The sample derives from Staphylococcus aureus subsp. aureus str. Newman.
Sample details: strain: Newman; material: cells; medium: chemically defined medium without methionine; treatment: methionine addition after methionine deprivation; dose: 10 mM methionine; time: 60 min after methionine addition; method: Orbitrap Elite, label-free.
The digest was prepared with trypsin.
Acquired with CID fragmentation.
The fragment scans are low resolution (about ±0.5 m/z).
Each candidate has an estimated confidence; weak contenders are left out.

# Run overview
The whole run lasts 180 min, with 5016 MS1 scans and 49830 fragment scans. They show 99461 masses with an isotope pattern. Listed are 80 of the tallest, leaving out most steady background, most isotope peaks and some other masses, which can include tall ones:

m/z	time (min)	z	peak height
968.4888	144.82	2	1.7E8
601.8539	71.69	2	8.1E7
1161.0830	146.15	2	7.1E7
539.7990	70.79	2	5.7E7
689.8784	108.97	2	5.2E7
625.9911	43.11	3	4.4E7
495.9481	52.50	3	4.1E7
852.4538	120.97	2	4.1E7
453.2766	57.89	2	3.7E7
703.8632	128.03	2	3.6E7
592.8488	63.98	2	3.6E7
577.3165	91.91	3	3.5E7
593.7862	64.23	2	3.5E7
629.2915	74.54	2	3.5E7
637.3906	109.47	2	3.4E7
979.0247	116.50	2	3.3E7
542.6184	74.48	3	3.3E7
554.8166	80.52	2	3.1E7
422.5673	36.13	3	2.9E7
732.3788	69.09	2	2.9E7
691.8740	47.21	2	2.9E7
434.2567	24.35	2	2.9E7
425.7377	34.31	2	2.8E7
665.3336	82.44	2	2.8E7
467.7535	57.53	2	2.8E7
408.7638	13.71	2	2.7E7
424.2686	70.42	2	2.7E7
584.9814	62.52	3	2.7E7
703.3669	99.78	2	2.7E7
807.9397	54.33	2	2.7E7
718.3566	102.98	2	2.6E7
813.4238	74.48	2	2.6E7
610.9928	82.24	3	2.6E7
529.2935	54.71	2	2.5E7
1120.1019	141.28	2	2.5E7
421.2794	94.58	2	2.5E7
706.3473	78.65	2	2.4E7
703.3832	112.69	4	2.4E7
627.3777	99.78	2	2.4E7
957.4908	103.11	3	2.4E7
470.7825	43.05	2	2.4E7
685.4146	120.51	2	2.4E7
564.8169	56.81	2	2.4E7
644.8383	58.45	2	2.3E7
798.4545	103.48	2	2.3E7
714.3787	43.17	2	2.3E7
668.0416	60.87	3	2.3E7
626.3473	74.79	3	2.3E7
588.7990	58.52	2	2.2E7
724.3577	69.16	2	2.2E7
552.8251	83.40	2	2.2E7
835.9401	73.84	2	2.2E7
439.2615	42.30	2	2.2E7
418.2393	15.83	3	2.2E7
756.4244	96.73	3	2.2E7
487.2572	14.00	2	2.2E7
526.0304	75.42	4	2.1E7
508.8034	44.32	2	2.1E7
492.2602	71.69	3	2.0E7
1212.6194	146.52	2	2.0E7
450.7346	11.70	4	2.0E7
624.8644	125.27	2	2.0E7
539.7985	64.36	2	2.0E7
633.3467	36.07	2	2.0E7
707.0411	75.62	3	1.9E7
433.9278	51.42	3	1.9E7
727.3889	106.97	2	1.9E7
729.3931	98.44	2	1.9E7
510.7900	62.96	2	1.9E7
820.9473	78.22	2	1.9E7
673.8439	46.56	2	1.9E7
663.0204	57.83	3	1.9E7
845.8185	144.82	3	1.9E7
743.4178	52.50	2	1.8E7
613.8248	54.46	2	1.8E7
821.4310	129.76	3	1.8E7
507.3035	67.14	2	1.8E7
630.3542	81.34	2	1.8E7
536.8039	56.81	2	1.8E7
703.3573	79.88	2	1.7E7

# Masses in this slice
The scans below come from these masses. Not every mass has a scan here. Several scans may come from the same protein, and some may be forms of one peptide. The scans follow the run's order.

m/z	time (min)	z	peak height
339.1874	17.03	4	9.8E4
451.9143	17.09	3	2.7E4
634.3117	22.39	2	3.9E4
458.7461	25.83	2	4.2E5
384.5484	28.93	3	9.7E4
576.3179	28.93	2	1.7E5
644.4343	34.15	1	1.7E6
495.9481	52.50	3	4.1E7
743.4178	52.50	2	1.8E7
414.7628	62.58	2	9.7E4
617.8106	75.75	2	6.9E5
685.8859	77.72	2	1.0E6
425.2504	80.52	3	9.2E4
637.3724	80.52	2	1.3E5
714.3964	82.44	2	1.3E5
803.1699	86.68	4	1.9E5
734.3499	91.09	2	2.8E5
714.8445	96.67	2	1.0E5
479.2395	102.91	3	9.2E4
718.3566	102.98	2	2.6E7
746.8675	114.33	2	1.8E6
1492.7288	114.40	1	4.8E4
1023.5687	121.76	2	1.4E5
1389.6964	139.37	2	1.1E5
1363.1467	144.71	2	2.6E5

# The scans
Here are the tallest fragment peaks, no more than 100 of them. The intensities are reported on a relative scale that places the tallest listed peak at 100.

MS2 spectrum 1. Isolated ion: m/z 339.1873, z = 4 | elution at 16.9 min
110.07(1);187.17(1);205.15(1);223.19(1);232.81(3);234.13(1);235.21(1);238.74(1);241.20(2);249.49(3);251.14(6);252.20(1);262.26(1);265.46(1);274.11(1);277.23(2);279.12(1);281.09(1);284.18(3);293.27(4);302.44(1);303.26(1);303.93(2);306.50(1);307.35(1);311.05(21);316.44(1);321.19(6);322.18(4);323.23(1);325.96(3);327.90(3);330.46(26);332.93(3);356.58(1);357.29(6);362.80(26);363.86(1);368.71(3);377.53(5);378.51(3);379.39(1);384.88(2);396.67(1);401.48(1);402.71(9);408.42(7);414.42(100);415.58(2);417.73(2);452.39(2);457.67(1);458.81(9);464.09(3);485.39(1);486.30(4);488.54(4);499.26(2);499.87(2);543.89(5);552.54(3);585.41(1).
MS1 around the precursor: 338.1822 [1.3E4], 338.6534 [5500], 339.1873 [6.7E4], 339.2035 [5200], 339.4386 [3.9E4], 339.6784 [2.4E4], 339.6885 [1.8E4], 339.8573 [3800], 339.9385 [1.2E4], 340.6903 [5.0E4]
Fragment ions: y5²⁺ 293.27, y6²⁺ +Q 357.29, y7²⁺ +N 414.42, b5²⁺ 321.19, b7²⁺ +QF 458.81
Candidate: KERLNQFFGSK
Probability: 0.98
From: Phage conserved Open Reading Frame 51 (NCTC10702_00587, A0A380ECJ6)

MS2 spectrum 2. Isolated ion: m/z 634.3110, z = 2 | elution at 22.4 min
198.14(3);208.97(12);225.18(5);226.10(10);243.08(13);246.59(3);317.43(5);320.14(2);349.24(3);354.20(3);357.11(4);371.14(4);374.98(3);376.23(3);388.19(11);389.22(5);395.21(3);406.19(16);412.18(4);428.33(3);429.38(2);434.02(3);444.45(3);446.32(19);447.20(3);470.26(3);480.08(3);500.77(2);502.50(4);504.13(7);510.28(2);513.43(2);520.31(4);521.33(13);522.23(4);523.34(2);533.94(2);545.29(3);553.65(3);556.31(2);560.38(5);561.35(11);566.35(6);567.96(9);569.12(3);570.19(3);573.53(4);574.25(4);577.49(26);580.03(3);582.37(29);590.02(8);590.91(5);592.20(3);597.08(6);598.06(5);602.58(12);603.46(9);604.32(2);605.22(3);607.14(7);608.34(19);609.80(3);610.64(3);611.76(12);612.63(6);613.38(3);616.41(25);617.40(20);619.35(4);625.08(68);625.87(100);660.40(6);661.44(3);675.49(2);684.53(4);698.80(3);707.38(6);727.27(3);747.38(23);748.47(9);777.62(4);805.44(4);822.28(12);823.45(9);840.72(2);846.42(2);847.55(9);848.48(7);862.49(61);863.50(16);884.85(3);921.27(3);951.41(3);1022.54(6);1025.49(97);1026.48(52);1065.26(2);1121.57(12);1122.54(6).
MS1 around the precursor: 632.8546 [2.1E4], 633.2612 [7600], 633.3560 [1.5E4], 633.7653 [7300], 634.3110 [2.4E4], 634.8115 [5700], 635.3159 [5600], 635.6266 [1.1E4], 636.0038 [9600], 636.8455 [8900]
Fragment ions: y4 446.32, y5 +D 561.35, y6 +V 660.40, y7 +S 747.38, y8 +D 862.49, y9 +Y 1025.49, y10²⁺ +K 577.49, b2 +NK 243.08, b3 +Y 406.19, b4 +D 521.33, b5 +S 608.34, b6 +V 707.38, b7 +D 822.28, b8 +E 951.41, b9 +A 1022.54, b10 +V 1121.57, y4-H2O 428.33, b2-H2O 225.18, b2-NH3 226.10, b3-H2O 388.19, b7-NH3 805.44, precursor-H2O²⁺ 625.08, y4 M+1 447.20, b4 M+1 522.23, y6 M+1 661.44, y7 M+1 748.47, y8 M+1 863.50, y9 M+1 1026.48, b10 M+1 1122.54
Candidate: NKYDSVDEAVK
Probability: 0.99
From: Holliday junction branch migration complex subunit RuvA (ruvA, A6QHI4)

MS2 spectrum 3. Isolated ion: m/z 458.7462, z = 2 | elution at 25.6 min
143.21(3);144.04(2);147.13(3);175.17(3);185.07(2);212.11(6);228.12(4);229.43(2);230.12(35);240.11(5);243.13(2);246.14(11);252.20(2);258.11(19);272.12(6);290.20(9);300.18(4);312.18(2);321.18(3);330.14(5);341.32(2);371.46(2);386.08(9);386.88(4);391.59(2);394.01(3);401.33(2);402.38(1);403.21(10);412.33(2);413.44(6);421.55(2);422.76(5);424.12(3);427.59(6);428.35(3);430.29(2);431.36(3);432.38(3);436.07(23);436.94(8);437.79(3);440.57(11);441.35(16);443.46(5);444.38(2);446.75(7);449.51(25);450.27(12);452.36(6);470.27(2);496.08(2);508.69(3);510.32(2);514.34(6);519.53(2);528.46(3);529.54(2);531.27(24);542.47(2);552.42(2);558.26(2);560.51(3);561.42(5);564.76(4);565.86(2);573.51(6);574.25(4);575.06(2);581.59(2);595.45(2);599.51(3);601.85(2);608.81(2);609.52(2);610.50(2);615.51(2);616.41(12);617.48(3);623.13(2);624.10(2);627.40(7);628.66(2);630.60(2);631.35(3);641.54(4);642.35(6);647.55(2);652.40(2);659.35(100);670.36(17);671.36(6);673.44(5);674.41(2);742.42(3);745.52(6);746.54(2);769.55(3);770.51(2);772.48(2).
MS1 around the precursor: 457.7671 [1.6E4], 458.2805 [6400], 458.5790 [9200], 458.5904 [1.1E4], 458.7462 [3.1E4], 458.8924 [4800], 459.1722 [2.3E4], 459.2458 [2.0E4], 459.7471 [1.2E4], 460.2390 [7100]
Fragment ions: y1 +R 175.17, y2 +D 290.20, y3 +I 403.21, y4 +Q 531.27, y5 +Q 659.35, y6 +L 772.48, b2 +[Carbamidomethyl]-SL 258.11, b3 +Q 386.08, b5 +QI 627.40, b6 +D 742.42, y2-H2O 272.12, y5-NH3 642.35, b2-H2O 240.11, a2 230.12, precursor-H2O²⁺ 449.51
Candidate: [Carbamidomethyl]-SLQQIDR
Probability: 0.85
From: 5-methyltetrahydropteroyltriglutamate--homocysteine methyltransferase (metE, A6QE38)

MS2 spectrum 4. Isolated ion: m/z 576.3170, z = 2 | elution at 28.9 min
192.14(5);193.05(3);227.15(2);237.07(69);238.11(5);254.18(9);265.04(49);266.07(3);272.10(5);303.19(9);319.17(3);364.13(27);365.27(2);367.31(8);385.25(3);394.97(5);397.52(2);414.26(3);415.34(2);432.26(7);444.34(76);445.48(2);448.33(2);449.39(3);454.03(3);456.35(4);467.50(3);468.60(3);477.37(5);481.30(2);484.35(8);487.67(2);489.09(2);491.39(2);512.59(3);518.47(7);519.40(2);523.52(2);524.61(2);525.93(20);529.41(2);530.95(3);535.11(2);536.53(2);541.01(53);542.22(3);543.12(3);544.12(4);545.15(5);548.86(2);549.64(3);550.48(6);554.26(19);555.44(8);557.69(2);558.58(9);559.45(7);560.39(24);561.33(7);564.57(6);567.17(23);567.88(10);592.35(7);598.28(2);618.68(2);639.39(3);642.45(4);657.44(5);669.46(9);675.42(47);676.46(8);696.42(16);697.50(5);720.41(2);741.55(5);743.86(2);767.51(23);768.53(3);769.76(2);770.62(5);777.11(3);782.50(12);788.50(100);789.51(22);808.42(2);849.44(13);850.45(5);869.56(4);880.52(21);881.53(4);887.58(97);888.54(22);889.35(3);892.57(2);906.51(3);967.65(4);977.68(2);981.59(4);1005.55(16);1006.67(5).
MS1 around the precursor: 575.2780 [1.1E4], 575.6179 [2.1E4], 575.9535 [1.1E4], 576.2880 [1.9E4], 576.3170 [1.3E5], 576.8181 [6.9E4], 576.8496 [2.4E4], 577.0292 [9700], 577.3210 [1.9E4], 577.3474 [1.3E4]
Fragment ions: y3 +GVK 303.19, y4 +E 432.26, y5 +K 560.39, y6 +D 675.42, y7 +L 788.50, y8 +V 887.58, y8²⁺ 444.34, y9²⁺ +Y 525.93, b2 +TY 265.04, b3 +V 364.13, b4 +L 477.37, b5 +D 592.35, b6 +K 720.41, b7 +E 849.44, b8 +G 906.51, b9 +V 1005.55, y4-H2O 414.26, y6-H2O 657.44, y8-H2O 869.56, a2 237.07, a4 449.39, precursor-H2O²⁺ 567.17, b3 M+1 365.27, y5 M+1 561.33, y6 M+1 676.46, y7 M+1 789.51, b7 M+1 850.45, y8 M+1 888.54, b9 M+1 1006.67
Candidate: TYVLDKEGVK
Probability: 0.99
From: Glucokinase (glk, A0A0H3K8S3)

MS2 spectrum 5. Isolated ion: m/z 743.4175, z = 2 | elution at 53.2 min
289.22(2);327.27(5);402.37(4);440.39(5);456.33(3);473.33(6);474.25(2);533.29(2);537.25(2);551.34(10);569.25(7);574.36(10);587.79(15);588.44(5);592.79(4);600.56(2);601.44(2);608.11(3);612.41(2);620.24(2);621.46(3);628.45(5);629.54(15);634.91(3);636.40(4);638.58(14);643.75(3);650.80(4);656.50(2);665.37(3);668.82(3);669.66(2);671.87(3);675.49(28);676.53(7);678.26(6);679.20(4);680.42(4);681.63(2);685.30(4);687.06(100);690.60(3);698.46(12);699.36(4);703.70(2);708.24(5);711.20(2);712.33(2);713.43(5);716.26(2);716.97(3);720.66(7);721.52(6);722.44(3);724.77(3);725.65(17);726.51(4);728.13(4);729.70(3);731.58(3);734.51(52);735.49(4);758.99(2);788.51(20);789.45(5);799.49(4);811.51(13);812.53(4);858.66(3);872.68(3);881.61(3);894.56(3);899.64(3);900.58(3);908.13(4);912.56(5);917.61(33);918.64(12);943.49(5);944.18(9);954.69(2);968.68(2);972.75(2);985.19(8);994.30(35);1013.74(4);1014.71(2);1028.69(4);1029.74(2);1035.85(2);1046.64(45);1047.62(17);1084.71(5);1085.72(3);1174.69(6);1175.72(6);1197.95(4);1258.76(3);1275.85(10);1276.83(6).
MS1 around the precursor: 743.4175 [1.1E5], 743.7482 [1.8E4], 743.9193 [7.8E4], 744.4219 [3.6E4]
Fragment ions: y2 +NR 289.22, y3 +I 402.37, y4 +A 473.33, y5 +T 574.36, y6 +T 675.49, y7 +I 788.51, y8 +E 917.61, y9 +E 1046.64, y10 +K 1174.69, y10²⁺ 587.79, y11 +T 1275.85, y11²⁺ 638.58, y12²⁺ +P 687.06, b4 440.39, b6 +EE 698.46, b7 +I 811.51, b8 +T 912.56, b9 +T 1013.74, b10 +A 1084.71, y4-NH3 456.33, y8-H2O 899.64, y9-H2O 1028.69, y11-NH3 1258.76, y11-H2O²⁺ 629.54, b5-H2O 551.34, b8-H2O 894.56, precursor-H2O²⁺ 734.51, y4 M+1 474.25, y6 M+1 676.53, b6 M+1 699.36, y7 M+1 789.45, b7 M+1 812.53, y8 M+1 918.64, b9 M+1 1014.71, y9-H2O M+1 1029.74, y9 M+1 1047.62, b10 M+1 1085.72, y11 M+1 1276.83
Candidate: IPTKEEITTAINR
Probability: 0.99
From: 5-methyltetrahydropteroyltriglutamate--homocysteine methyltransferase (metE, A6QE38)

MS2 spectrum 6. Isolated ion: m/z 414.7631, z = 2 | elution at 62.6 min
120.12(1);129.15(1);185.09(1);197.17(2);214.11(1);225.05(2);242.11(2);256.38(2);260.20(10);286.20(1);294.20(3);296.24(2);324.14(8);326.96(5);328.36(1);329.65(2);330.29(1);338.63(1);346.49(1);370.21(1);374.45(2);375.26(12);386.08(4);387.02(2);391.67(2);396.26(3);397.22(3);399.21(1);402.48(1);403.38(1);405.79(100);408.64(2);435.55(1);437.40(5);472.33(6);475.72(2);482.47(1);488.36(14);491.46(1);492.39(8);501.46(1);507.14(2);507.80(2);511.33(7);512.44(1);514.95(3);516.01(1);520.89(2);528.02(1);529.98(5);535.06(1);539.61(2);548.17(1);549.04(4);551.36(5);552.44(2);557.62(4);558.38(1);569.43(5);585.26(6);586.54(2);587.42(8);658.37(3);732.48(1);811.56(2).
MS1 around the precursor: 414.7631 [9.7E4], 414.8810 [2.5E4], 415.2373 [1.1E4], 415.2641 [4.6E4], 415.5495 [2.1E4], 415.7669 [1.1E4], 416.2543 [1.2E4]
Fragment ions: y2 +LK 260.20, y3 +D 375.26, y4 +L 488.36, y5 +V 587.42, y5²⁺ 294.20, b2 +QI 242.11, b3-NH3 324.14, b4-NH3 437.40, b5-H2O 551.36, precursor-H2O²⁺ 405.79
Candidate: QIVLDLK
Probability: 0.90
From: Holliday junction branch migration complex subunit RuvA (ruvA, A6QHI4)

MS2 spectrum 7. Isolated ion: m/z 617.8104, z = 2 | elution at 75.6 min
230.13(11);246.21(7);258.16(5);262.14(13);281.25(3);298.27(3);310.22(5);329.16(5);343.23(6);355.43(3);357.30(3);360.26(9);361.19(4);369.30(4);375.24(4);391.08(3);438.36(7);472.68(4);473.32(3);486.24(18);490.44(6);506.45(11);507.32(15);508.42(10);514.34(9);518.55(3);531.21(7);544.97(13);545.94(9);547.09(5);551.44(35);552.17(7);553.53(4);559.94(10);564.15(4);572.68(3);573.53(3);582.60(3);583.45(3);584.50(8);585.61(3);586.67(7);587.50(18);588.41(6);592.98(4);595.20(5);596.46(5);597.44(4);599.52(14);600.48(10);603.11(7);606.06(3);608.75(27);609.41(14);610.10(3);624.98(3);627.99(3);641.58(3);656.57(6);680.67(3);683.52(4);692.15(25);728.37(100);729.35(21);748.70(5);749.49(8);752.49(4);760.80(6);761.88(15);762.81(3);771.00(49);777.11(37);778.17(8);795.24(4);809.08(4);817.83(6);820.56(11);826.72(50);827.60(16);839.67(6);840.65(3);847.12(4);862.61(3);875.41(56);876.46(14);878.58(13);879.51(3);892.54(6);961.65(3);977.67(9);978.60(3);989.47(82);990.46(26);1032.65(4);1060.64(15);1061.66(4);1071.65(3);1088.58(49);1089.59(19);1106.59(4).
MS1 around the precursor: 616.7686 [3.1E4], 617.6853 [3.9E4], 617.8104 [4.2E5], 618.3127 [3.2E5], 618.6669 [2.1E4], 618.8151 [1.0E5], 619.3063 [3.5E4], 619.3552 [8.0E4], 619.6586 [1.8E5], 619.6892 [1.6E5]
Fragment ions: y2 +VK 246.21, y3 +N 360.26, y4 +F 507.32, y7 +NAG 749.49, y8 +E 878.58, b3 +DQL 357.30, b4 +E 486.24, b7 +NAG 728.37, b8 +F 875.41, b9 +N 989.47, b10 +V 1088.58, y3-NH3 343.23, y10-H2O²⁺ 551.44, a3 329.16, precursor-H2O²⁺ 608.75, b7 M+1 729.35, b8 M+1 876.46, y8 M+1 879.51, b9 M+1 990.46, b10 M+1 1089.59
Candidate: DQLENAGFNVK
Probability: 0.70
From: RGD-containing lipoprotein (rlp, A0A0H3KA58), if the peptide is right

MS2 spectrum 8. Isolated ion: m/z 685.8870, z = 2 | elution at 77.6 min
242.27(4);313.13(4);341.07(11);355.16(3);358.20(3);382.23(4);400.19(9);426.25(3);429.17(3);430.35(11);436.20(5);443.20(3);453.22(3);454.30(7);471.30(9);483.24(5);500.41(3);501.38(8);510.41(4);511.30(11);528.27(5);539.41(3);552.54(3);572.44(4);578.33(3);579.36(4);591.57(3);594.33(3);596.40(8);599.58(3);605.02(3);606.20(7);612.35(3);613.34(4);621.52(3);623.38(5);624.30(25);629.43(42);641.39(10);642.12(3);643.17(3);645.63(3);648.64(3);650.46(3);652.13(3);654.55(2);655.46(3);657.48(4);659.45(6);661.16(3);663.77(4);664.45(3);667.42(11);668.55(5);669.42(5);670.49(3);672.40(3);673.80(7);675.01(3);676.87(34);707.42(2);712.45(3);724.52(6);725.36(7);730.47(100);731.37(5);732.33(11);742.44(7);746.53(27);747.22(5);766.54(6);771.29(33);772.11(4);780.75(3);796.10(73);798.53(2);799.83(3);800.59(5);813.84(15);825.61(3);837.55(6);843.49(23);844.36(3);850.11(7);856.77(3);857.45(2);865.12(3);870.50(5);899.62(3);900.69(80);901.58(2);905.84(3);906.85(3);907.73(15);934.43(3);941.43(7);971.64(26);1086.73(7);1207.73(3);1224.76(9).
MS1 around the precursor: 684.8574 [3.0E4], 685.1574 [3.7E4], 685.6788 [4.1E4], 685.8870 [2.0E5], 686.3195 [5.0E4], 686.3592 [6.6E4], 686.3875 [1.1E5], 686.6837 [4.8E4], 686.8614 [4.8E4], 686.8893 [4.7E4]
Fragment ions: y4 430.35, y5 +A 501.38, y6 +A 572.44, y7 +G 629.43, y8 +T 730.47, y9 +I 843.49, y10 +G 900.69, y11 +A 971.64, y12 +D 1086.73, b4 400.19, b5 +A 471.30, b6 +G 528.27, b7 +I 641.39, b8 +T 742.44, b10 +GA 870.50, b11 +A 941.43, b14 +GLI 1224.76, y2-H2O 242.27, y8-H2O 712.45, y9-H2O 825.61, b4-H2O 382.23, b5-H2O 453.22, b5-NH3 454.30, b6-NH3 511.30, b7-H2O 623.38, b7-NH3 624.30, b8-NH3 725.36, b14-NH3 1207.73, precursor-H2O²⁺ 676.87, y8 M+1 731.37, y9 M+1 844.36, y10 M+1 901.58
Candidate: LGNDAGITGAAGLIK
Probability: 0.99
From: Glucokinase (glk, A0A0H3K8S3)

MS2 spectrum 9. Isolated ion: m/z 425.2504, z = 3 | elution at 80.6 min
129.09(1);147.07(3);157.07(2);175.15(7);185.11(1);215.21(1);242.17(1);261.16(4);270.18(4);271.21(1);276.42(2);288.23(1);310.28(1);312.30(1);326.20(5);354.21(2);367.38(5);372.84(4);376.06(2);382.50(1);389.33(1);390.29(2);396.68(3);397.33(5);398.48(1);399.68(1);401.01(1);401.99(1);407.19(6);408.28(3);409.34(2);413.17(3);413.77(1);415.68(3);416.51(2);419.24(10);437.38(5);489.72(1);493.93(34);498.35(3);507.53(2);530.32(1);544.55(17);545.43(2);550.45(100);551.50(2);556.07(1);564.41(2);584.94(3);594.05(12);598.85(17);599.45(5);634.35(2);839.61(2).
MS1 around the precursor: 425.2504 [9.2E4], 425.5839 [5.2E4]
Fragment ions: y2 +NK 261.16, y6²⁺ 372.84, y7²⁺ +E 437.38, y8²⁺ +L 493.93, y9²⁺ +I 550.45, y9³⁺ 367.38, y10²⁺ +S 594.05, b2 +SS 175.15, y10-H2O²⁺ 584.94, b2-H2O 157.07, b3-H2O 270.18, b9-H2O²⁺ 498.35, precursor-H2O³⁺ 419.24
Candidate: SSILELIKENK
Probability: 0.99
From: Glucokinase (glk, A0A0H3K8S3)

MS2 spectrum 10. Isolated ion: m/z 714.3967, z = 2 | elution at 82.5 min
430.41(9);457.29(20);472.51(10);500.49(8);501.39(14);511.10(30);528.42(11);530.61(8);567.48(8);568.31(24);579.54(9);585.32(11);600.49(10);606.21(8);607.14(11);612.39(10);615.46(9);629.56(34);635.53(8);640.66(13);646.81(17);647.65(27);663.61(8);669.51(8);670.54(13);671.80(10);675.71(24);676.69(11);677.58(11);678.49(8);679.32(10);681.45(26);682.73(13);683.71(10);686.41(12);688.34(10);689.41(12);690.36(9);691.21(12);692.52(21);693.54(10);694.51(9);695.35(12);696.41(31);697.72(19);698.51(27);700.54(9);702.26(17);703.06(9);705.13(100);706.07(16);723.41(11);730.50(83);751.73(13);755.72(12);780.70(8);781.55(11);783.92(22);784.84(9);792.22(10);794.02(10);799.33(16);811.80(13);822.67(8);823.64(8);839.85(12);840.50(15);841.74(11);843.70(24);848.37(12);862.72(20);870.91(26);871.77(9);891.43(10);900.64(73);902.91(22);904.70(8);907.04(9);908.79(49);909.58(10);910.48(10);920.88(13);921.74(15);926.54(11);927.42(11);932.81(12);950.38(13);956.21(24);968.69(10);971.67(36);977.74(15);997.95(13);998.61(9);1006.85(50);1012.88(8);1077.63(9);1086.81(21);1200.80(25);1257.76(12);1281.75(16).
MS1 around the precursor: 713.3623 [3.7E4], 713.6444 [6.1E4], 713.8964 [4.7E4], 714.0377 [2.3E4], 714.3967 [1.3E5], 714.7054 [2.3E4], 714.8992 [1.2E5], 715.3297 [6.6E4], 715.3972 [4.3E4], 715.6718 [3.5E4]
Relative to scan 8, this peptide measures about 57.02 Da heavier. Shared peaks include scan 8's y4, y5, y7, y8, y9, y10, y11 and y12. Shifted by that mass: that scan's b4 to 457.29, b5 to 528.42, b6 to 585.32, b7 to 698.51, b11 to 998.61.
Fragment ions: y4 430.41, y5 +A 501.39, y7 +GA 629.56, y8 +T 730.50, y9 +I 843.70, y10 +G 900.64, y11 +A 971.67, y12 +D 1086.81, y13 +N 1200.80, y14 +G 1257.76, b4 457.29, b5 +A 528.42, b6 +G 585.32, b7 +I 698.51, b11 998.61, b14 +GLI 1281.75, b6-H2O 567.48, b6-NH3 568.31, b7-NH3 681.45, b8-H2O 781.55, a5 500.49, precursor-H2O²⁺ 705.13
Candidate: [Carbamidomethyl]-LGNDAGITGAAGLIK
Probability: 0.75
From: Glucokinase (glk, A0A0H3K8S3), if the peptide is right

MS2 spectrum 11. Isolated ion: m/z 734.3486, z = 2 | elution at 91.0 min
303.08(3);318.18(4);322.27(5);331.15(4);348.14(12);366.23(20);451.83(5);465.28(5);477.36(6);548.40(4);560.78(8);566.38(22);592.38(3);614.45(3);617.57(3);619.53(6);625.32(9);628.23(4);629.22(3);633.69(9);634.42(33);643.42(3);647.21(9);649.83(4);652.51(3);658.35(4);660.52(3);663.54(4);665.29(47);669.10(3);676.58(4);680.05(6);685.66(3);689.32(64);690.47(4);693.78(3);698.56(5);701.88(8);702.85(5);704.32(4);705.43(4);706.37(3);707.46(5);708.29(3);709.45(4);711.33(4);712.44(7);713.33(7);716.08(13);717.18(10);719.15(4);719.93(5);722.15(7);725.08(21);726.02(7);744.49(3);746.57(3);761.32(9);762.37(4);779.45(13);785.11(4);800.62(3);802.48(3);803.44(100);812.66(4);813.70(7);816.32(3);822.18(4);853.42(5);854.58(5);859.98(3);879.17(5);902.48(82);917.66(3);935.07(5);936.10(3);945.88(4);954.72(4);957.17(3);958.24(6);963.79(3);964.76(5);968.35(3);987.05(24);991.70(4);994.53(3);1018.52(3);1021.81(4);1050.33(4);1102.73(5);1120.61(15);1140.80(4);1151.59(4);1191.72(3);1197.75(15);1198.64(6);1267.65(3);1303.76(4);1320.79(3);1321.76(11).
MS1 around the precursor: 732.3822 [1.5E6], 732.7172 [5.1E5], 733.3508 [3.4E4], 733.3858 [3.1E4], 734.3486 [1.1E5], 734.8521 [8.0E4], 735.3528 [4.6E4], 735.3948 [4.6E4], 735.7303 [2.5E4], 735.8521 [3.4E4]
Fragment ions: y4 477.36, y5 +D 592.38, y6 +P 689.32, y7 +N 803.44, y8 +V 902.48, y9 +W[Dioxidation] 1120.61, y10 +F 1267.65, y10²⁺ 634.42, b3 +SLF 348.14, b4 +W[Dioxidation] 566.38, b5 +V 665.29, b6 +N 779.45, b9 +PDC[Carbamidomethyl] 1151.59, b11 +GL 1321.76, y10-H2O²⁺ 625.32, b4-H2O 548.40, b5-H2O 647.21, b6-H2O 761.32, y6 M+1 690.47
Candidate: SLFW[Dioxidation]VNPDC[Carbamidomethyl]GLK
Probability: 0.90
From: 5-methyltetrahydropteroyltriglutamate--homocysteine methyltransferase (metE, A6QE38)

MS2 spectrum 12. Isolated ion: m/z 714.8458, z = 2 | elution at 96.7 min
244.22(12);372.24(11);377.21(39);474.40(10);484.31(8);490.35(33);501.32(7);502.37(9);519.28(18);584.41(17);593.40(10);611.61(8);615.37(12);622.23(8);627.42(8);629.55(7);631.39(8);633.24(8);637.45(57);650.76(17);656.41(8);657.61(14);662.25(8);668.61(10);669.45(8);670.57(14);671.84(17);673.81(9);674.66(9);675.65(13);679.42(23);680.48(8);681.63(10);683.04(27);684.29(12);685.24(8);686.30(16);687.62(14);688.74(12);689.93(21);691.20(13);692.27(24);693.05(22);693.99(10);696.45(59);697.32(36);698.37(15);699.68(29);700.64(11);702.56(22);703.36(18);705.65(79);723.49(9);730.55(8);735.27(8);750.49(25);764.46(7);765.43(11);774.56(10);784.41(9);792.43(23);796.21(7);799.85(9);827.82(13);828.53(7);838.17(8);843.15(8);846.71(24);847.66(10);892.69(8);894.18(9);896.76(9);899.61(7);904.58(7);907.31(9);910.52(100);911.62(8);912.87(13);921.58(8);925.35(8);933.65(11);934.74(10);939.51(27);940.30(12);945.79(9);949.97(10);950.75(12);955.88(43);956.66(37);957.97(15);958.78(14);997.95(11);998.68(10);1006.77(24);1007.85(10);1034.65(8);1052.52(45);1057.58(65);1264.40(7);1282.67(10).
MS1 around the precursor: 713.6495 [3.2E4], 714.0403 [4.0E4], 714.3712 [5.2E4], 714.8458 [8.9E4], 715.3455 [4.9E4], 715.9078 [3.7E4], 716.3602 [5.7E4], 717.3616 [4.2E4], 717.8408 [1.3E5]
Fragment ions: y3 +TEK 377.21, y4 +I 490.35, y5 +F 637.45, y6 +I 750.49, y7 +C[Carbamidomethyl] 910.52, y8 +F 1057.58, y9²⁺ +Q 593.40, b3 +AGD 244.22, b4 +Q 372.24, b5 +F 519.28, b7 +C[Carbamidomethyl]I 792.43, b8 +F 939.51, b9 +I 1052.52, b11 +TE 1282.67, b5-H2O 501.32, b6-NH3 662.25, b9-H2O 1034.65, a7 764.46, y11²⁺ or b6 679.42, precursor-H2O²⁺ 705.65, y7 M+1 911.62
Candidate: AGDQFC[Carbamidomethyl]IFITEK
Probability: 0.99
From: Glucokinase (glk, A0A0H3K8S3)

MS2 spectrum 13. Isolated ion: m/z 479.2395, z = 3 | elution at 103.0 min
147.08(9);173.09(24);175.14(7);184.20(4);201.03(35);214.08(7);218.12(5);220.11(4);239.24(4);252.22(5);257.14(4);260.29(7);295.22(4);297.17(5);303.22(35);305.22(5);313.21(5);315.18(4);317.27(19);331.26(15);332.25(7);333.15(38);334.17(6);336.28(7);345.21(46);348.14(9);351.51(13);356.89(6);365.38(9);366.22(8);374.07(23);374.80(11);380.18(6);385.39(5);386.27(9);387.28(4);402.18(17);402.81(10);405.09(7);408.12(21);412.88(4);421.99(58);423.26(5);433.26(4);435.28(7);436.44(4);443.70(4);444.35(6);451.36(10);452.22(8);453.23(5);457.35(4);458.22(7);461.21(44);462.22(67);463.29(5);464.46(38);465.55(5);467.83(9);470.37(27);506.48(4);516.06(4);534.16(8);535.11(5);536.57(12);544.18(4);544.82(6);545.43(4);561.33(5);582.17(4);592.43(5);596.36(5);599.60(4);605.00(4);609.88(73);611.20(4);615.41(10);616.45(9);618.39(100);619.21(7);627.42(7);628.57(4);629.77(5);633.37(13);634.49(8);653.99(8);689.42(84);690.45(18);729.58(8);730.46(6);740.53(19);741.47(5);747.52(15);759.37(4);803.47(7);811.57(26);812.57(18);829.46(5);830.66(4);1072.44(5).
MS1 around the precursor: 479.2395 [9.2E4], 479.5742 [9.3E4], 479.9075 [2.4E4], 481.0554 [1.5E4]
Against scan 11, this peptide measures about 31.99 Da lighter. Shared peaks include scan 11's b3, y5, y6 and y7. Shifted by that mass, divided by the ion's charge: scan 11's b4 to 534.16, b5 to 633.37, b6 to 747.52, y10²⁺ to 618.39.
Fragment ions: y1 +K 147.08, y2 +L 260.29, y3 +G 317.27, y5 +DC[Carbamidomethyl] 592.43, y6 +P 689.42, y6²⁺ 345.21, y7 +N 803.47, y7²⁺ 402.18, y9²⁺ +WV 544.82, y10²⁺ +F 618.39, b2 +SL 201.03, b3 +F 348.14, b4 +W 534.16, b5 +V 633.37, b6 +N 747.52, b5-H2O 615.41, b6-H2O²⁺ 365.38, a2 173.09, y6 M+1 690.45
Candidate: SLFWVNPDC[Carbamidomethyl]GLK
Probability: 0.99
From: 5-methyltetrahydropteroyltriglutamate--homocysteine methyltransferase (metE, A6QE38)

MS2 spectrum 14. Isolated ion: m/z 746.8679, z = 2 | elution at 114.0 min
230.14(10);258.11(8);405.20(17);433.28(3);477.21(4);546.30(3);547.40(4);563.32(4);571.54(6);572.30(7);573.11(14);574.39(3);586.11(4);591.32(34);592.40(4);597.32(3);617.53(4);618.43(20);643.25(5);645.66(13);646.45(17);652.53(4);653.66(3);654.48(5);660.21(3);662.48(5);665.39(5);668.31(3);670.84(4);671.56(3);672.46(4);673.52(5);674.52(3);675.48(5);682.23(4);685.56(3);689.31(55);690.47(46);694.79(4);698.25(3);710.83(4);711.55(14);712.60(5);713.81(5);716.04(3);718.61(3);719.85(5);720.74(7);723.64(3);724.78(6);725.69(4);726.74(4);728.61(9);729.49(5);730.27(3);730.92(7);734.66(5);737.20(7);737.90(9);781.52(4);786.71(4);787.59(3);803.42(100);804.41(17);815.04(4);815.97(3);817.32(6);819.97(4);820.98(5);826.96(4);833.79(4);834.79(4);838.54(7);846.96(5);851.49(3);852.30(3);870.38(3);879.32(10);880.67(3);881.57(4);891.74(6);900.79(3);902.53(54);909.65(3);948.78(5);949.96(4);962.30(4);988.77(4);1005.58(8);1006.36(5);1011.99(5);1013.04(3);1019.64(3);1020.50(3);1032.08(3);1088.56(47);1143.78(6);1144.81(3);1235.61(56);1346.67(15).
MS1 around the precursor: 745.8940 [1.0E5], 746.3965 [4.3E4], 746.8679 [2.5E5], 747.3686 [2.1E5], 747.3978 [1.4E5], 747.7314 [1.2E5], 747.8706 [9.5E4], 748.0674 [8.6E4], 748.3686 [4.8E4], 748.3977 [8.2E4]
Relative to scan 13, this peptide measures about 57.02 Da heavier. Recurring here: that scan's y6, y7 and y10²⁺. Moved by the same mass: that scan's b2 to 258.11, b3 to 405.20, b4 to 591.32.
Fragment ions: y4 477.21, y6 +PD 689.31, y7 +N 803.42, y8 +V 902.53, y9 +W 1088.56, y10 +F 1235.61, y10²⁺ 618.43, b2 +[Carbamidomethyl]-SL 258.11, b3 +F 405.20, b4 +W 591.32, b11 1346.67, a2 230.14, a4 563.32, a5 662.48, precursor-H2O²⁺ 737.90
Candidate: [Carbamidomethyl]-SLFWVNPDC[Carbamidomethyl]GLK
Probability: 0.85
From: 5-methyltetrahydropteroyltriglutamate--homocysteine methyltransferase (metE, A6QE38)

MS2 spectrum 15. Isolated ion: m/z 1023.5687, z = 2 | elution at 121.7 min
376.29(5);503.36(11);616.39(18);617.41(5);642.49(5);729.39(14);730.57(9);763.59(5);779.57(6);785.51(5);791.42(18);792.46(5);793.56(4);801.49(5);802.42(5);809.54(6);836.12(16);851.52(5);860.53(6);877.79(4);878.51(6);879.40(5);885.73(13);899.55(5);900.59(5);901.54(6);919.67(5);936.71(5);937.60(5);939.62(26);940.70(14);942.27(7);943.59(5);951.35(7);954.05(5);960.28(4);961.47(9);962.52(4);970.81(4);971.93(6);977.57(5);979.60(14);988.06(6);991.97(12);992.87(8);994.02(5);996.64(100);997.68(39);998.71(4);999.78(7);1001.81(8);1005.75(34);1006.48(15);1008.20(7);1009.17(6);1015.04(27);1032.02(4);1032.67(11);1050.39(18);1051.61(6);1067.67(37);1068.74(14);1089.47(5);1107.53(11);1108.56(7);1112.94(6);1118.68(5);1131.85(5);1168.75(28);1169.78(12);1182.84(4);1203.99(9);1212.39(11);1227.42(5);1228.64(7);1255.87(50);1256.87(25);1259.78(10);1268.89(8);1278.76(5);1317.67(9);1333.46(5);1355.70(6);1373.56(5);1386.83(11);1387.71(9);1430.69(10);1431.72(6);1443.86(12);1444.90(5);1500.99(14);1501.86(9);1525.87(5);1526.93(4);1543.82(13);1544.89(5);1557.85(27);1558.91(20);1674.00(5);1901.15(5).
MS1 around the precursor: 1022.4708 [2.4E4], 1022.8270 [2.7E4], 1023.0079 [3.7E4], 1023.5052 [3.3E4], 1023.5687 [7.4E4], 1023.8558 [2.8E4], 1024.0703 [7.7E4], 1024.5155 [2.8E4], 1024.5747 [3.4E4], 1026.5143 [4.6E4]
Fragment ions: y4 503.36, y5 +I 616.39, y6 +L 729.39, y8 +PI 939.62, y9 +G 996.64, y10 +A 1067.67, y11 +T 1168.75, y12 +S 1255.87, y13 +M 1386.83, y14 +G 1443.86, y15 +G 1500.99, y16 +G 1557.85, y16²⁺ 779.57, y17²⁺ +L 836.12, y18²⁺ +V 885.73, b3 +YIV 376.29, b8 791.42, b9 +S 878.51, b12 +TAG 1107.53, b14 +PI 1317.67, b15 +L 1430.69, b16 +I 1543.82, b7-H2O 642.49, b9-H2O 860.53, b10-H2O 961.47, b12-H2O 1089.47, b16-H2O 1525.87, b10 or y9-NH3 979.60, y5 M+1 617.41, b8 M+1 792.46, y8 M+1 940.70, b10-H2O M+1 962.52, y9 M+1 997.68, y10 M+1 1068.74, b12 M+1 1108.56, y11 M+1 1169.78, y12 M+1 1256.87, y13 M+1 1387.71, b15 M+1 1431.72, y14 M+1 1444.90, y15 M+1 1501.86, b16-H2O M+1 1526.93, b16 M+1 1544.89, y16 M+1 1558.91
Candidate: YIVLGGGMSTAGPILIENIK
Probability: 0.99
From: Glucokinase (glk, A0A0H3K8S3)

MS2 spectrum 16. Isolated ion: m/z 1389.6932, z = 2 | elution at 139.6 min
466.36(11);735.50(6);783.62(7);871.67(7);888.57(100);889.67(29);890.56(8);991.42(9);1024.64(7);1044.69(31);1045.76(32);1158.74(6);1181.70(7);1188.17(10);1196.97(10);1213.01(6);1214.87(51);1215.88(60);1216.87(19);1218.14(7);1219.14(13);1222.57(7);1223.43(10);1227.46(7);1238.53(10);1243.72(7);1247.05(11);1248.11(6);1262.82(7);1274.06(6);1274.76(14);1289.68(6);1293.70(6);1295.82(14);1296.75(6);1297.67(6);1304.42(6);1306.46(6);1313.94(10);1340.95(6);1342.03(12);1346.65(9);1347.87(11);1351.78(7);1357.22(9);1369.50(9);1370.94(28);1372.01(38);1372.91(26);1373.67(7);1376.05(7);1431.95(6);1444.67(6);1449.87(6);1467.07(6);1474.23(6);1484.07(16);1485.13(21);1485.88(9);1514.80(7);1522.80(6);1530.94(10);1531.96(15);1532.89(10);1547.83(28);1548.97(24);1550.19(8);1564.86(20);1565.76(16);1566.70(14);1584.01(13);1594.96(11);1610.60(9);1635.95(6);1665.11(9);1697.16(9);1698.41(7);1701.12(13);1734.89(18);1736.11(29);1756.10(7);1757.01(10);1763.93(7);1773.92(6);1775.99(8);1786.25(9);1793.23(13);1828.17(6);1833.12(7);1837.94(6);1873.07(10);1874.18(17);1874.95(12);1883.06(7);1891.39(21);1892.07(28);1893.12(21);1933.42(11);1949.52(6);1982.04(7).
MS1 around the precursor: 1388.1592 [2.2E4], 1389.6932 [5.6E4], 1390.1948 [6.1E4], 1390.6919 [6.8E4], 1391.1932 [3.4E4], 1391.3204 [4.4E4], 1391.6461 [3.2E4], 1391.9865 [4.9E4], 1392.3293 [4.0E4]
Fragment ions: y8 888.57, y10 +GV 1044.69, y12 +GI 1214.87, y13 +V 1313.94, y14 +G 1370.94, y15 +L 1484.07, y17 +NV 1697.16, b11 1295.82, b14 +LGV 1564.86, b16 +GI 1734.89, y8-NH3 871.67, y15-NH3 1467.07, b14-NH3 1547.83, b17-H2O 1773.92, b18-H2O 1873.07, b18-NH3 1874.18, y12-H2O or b10 1196.97, y8 M+1 889.67, b11 M+1 1296.75, b14-NH3 M+1 1548.97, b14 M+1 1565.76
Candidate: VNENNYNFSNVLGVGIGVPGPVDFEK
Probability: 0.90
From: Glucokinase (glk, A0A0H3K8S3)

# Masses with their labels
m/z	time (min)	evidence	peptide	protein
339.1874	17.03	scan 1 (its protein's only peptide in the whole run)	KERLNQFFGSK	Phage conserved Open Reading Frame 51 (A0A380ECJ6) (rests on one peptide)
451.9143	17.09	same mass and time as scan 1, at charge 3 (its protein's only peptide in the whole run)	KERLNQFFGSK	Phage conserved Open Reading Frame 51 (A0A380ECJ6) (rests on one peptide)
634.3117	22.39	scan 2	NKYDSVDEAVK	ruvA
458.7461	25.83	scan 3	[Carbamidomethyl]-SLQQIDR	metE
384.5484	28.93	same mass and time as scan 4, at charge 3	TYVLDKEGVK	glk
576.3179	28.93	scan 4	TYVLDKEGVK	glk
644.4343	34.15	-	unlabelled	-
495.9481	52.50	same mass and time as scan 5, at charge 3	IPTKEEITTAINR	metE
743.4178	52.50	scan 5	IPTKEEITTAINR	metE
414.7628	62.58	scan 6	QIVLDLK	ruvA
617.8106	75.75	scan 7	DQLENAGFNVK (uncertain)	rlp, if the peptide is right
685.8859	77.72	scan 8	LGNDAGITGAAGLIK	glk
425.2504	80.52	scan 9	SSILELIKENK	glk
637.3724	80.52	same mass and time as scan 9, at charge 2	SSILELIKENK	glk
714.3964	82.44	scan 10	[Carbamidomethyl]-LGNDAGITGAAGLIK (uncertain)	glk, if the peptide is right
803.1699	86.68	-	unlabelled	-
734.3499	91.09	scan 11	SLFW[Dioxidation]VNPDC[Carbamidomethyl]GLK	metE
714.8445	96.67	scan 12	AGDQFC[Carbamidomethyl]IFITEK	glk
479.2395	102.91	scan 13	SLFWVNPDC[Carbamidomethyl]GLK	metE
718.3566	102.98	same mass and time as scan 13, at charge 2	SLFWVNPDC[Carbamidomethyl]GLK	metE
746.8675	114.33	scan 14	[Carbamidomethyl]-SLFWVNPDC[Carbamidomethyl]GLK	metE
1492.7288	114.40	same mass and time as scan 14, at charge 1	[Carbamidomethyl]-SLFWVNPDC[Carbamidomethyl]GLK	metE
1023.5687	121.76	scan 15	YIVLGGGMSTAGPILIENIK	glk
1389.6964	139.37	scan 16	VNENNYNFSNVLGVGIGVPGPVDFEK	glk
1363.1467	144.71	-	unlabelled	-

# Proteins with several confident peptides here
- Scans 2 and 6: 2 peptides of Holliday junction branch migration complex subunit RuvA (ruvA, A6QHI4). These scans cover residues 122-128 and 182-192 of its 200 residues.
- Scans 3, 5, 11, 13 and 14: 3 peptides of 5-methyltetrahydropteroyltriglutamate--homocysteine methyltransferase (metE, A6QE38). These scans cover residues 687-718 of its 742 residues.
- Scans 4, 8, 9, 12, 15 and 16: 6 peptides of Glucokinase (glk, A0A0H3K8S3). These scans cover residues 56-81, 210-220, 232-243, 263-282 and 304-328 of its 328 residues. Scan 10 may belong here too.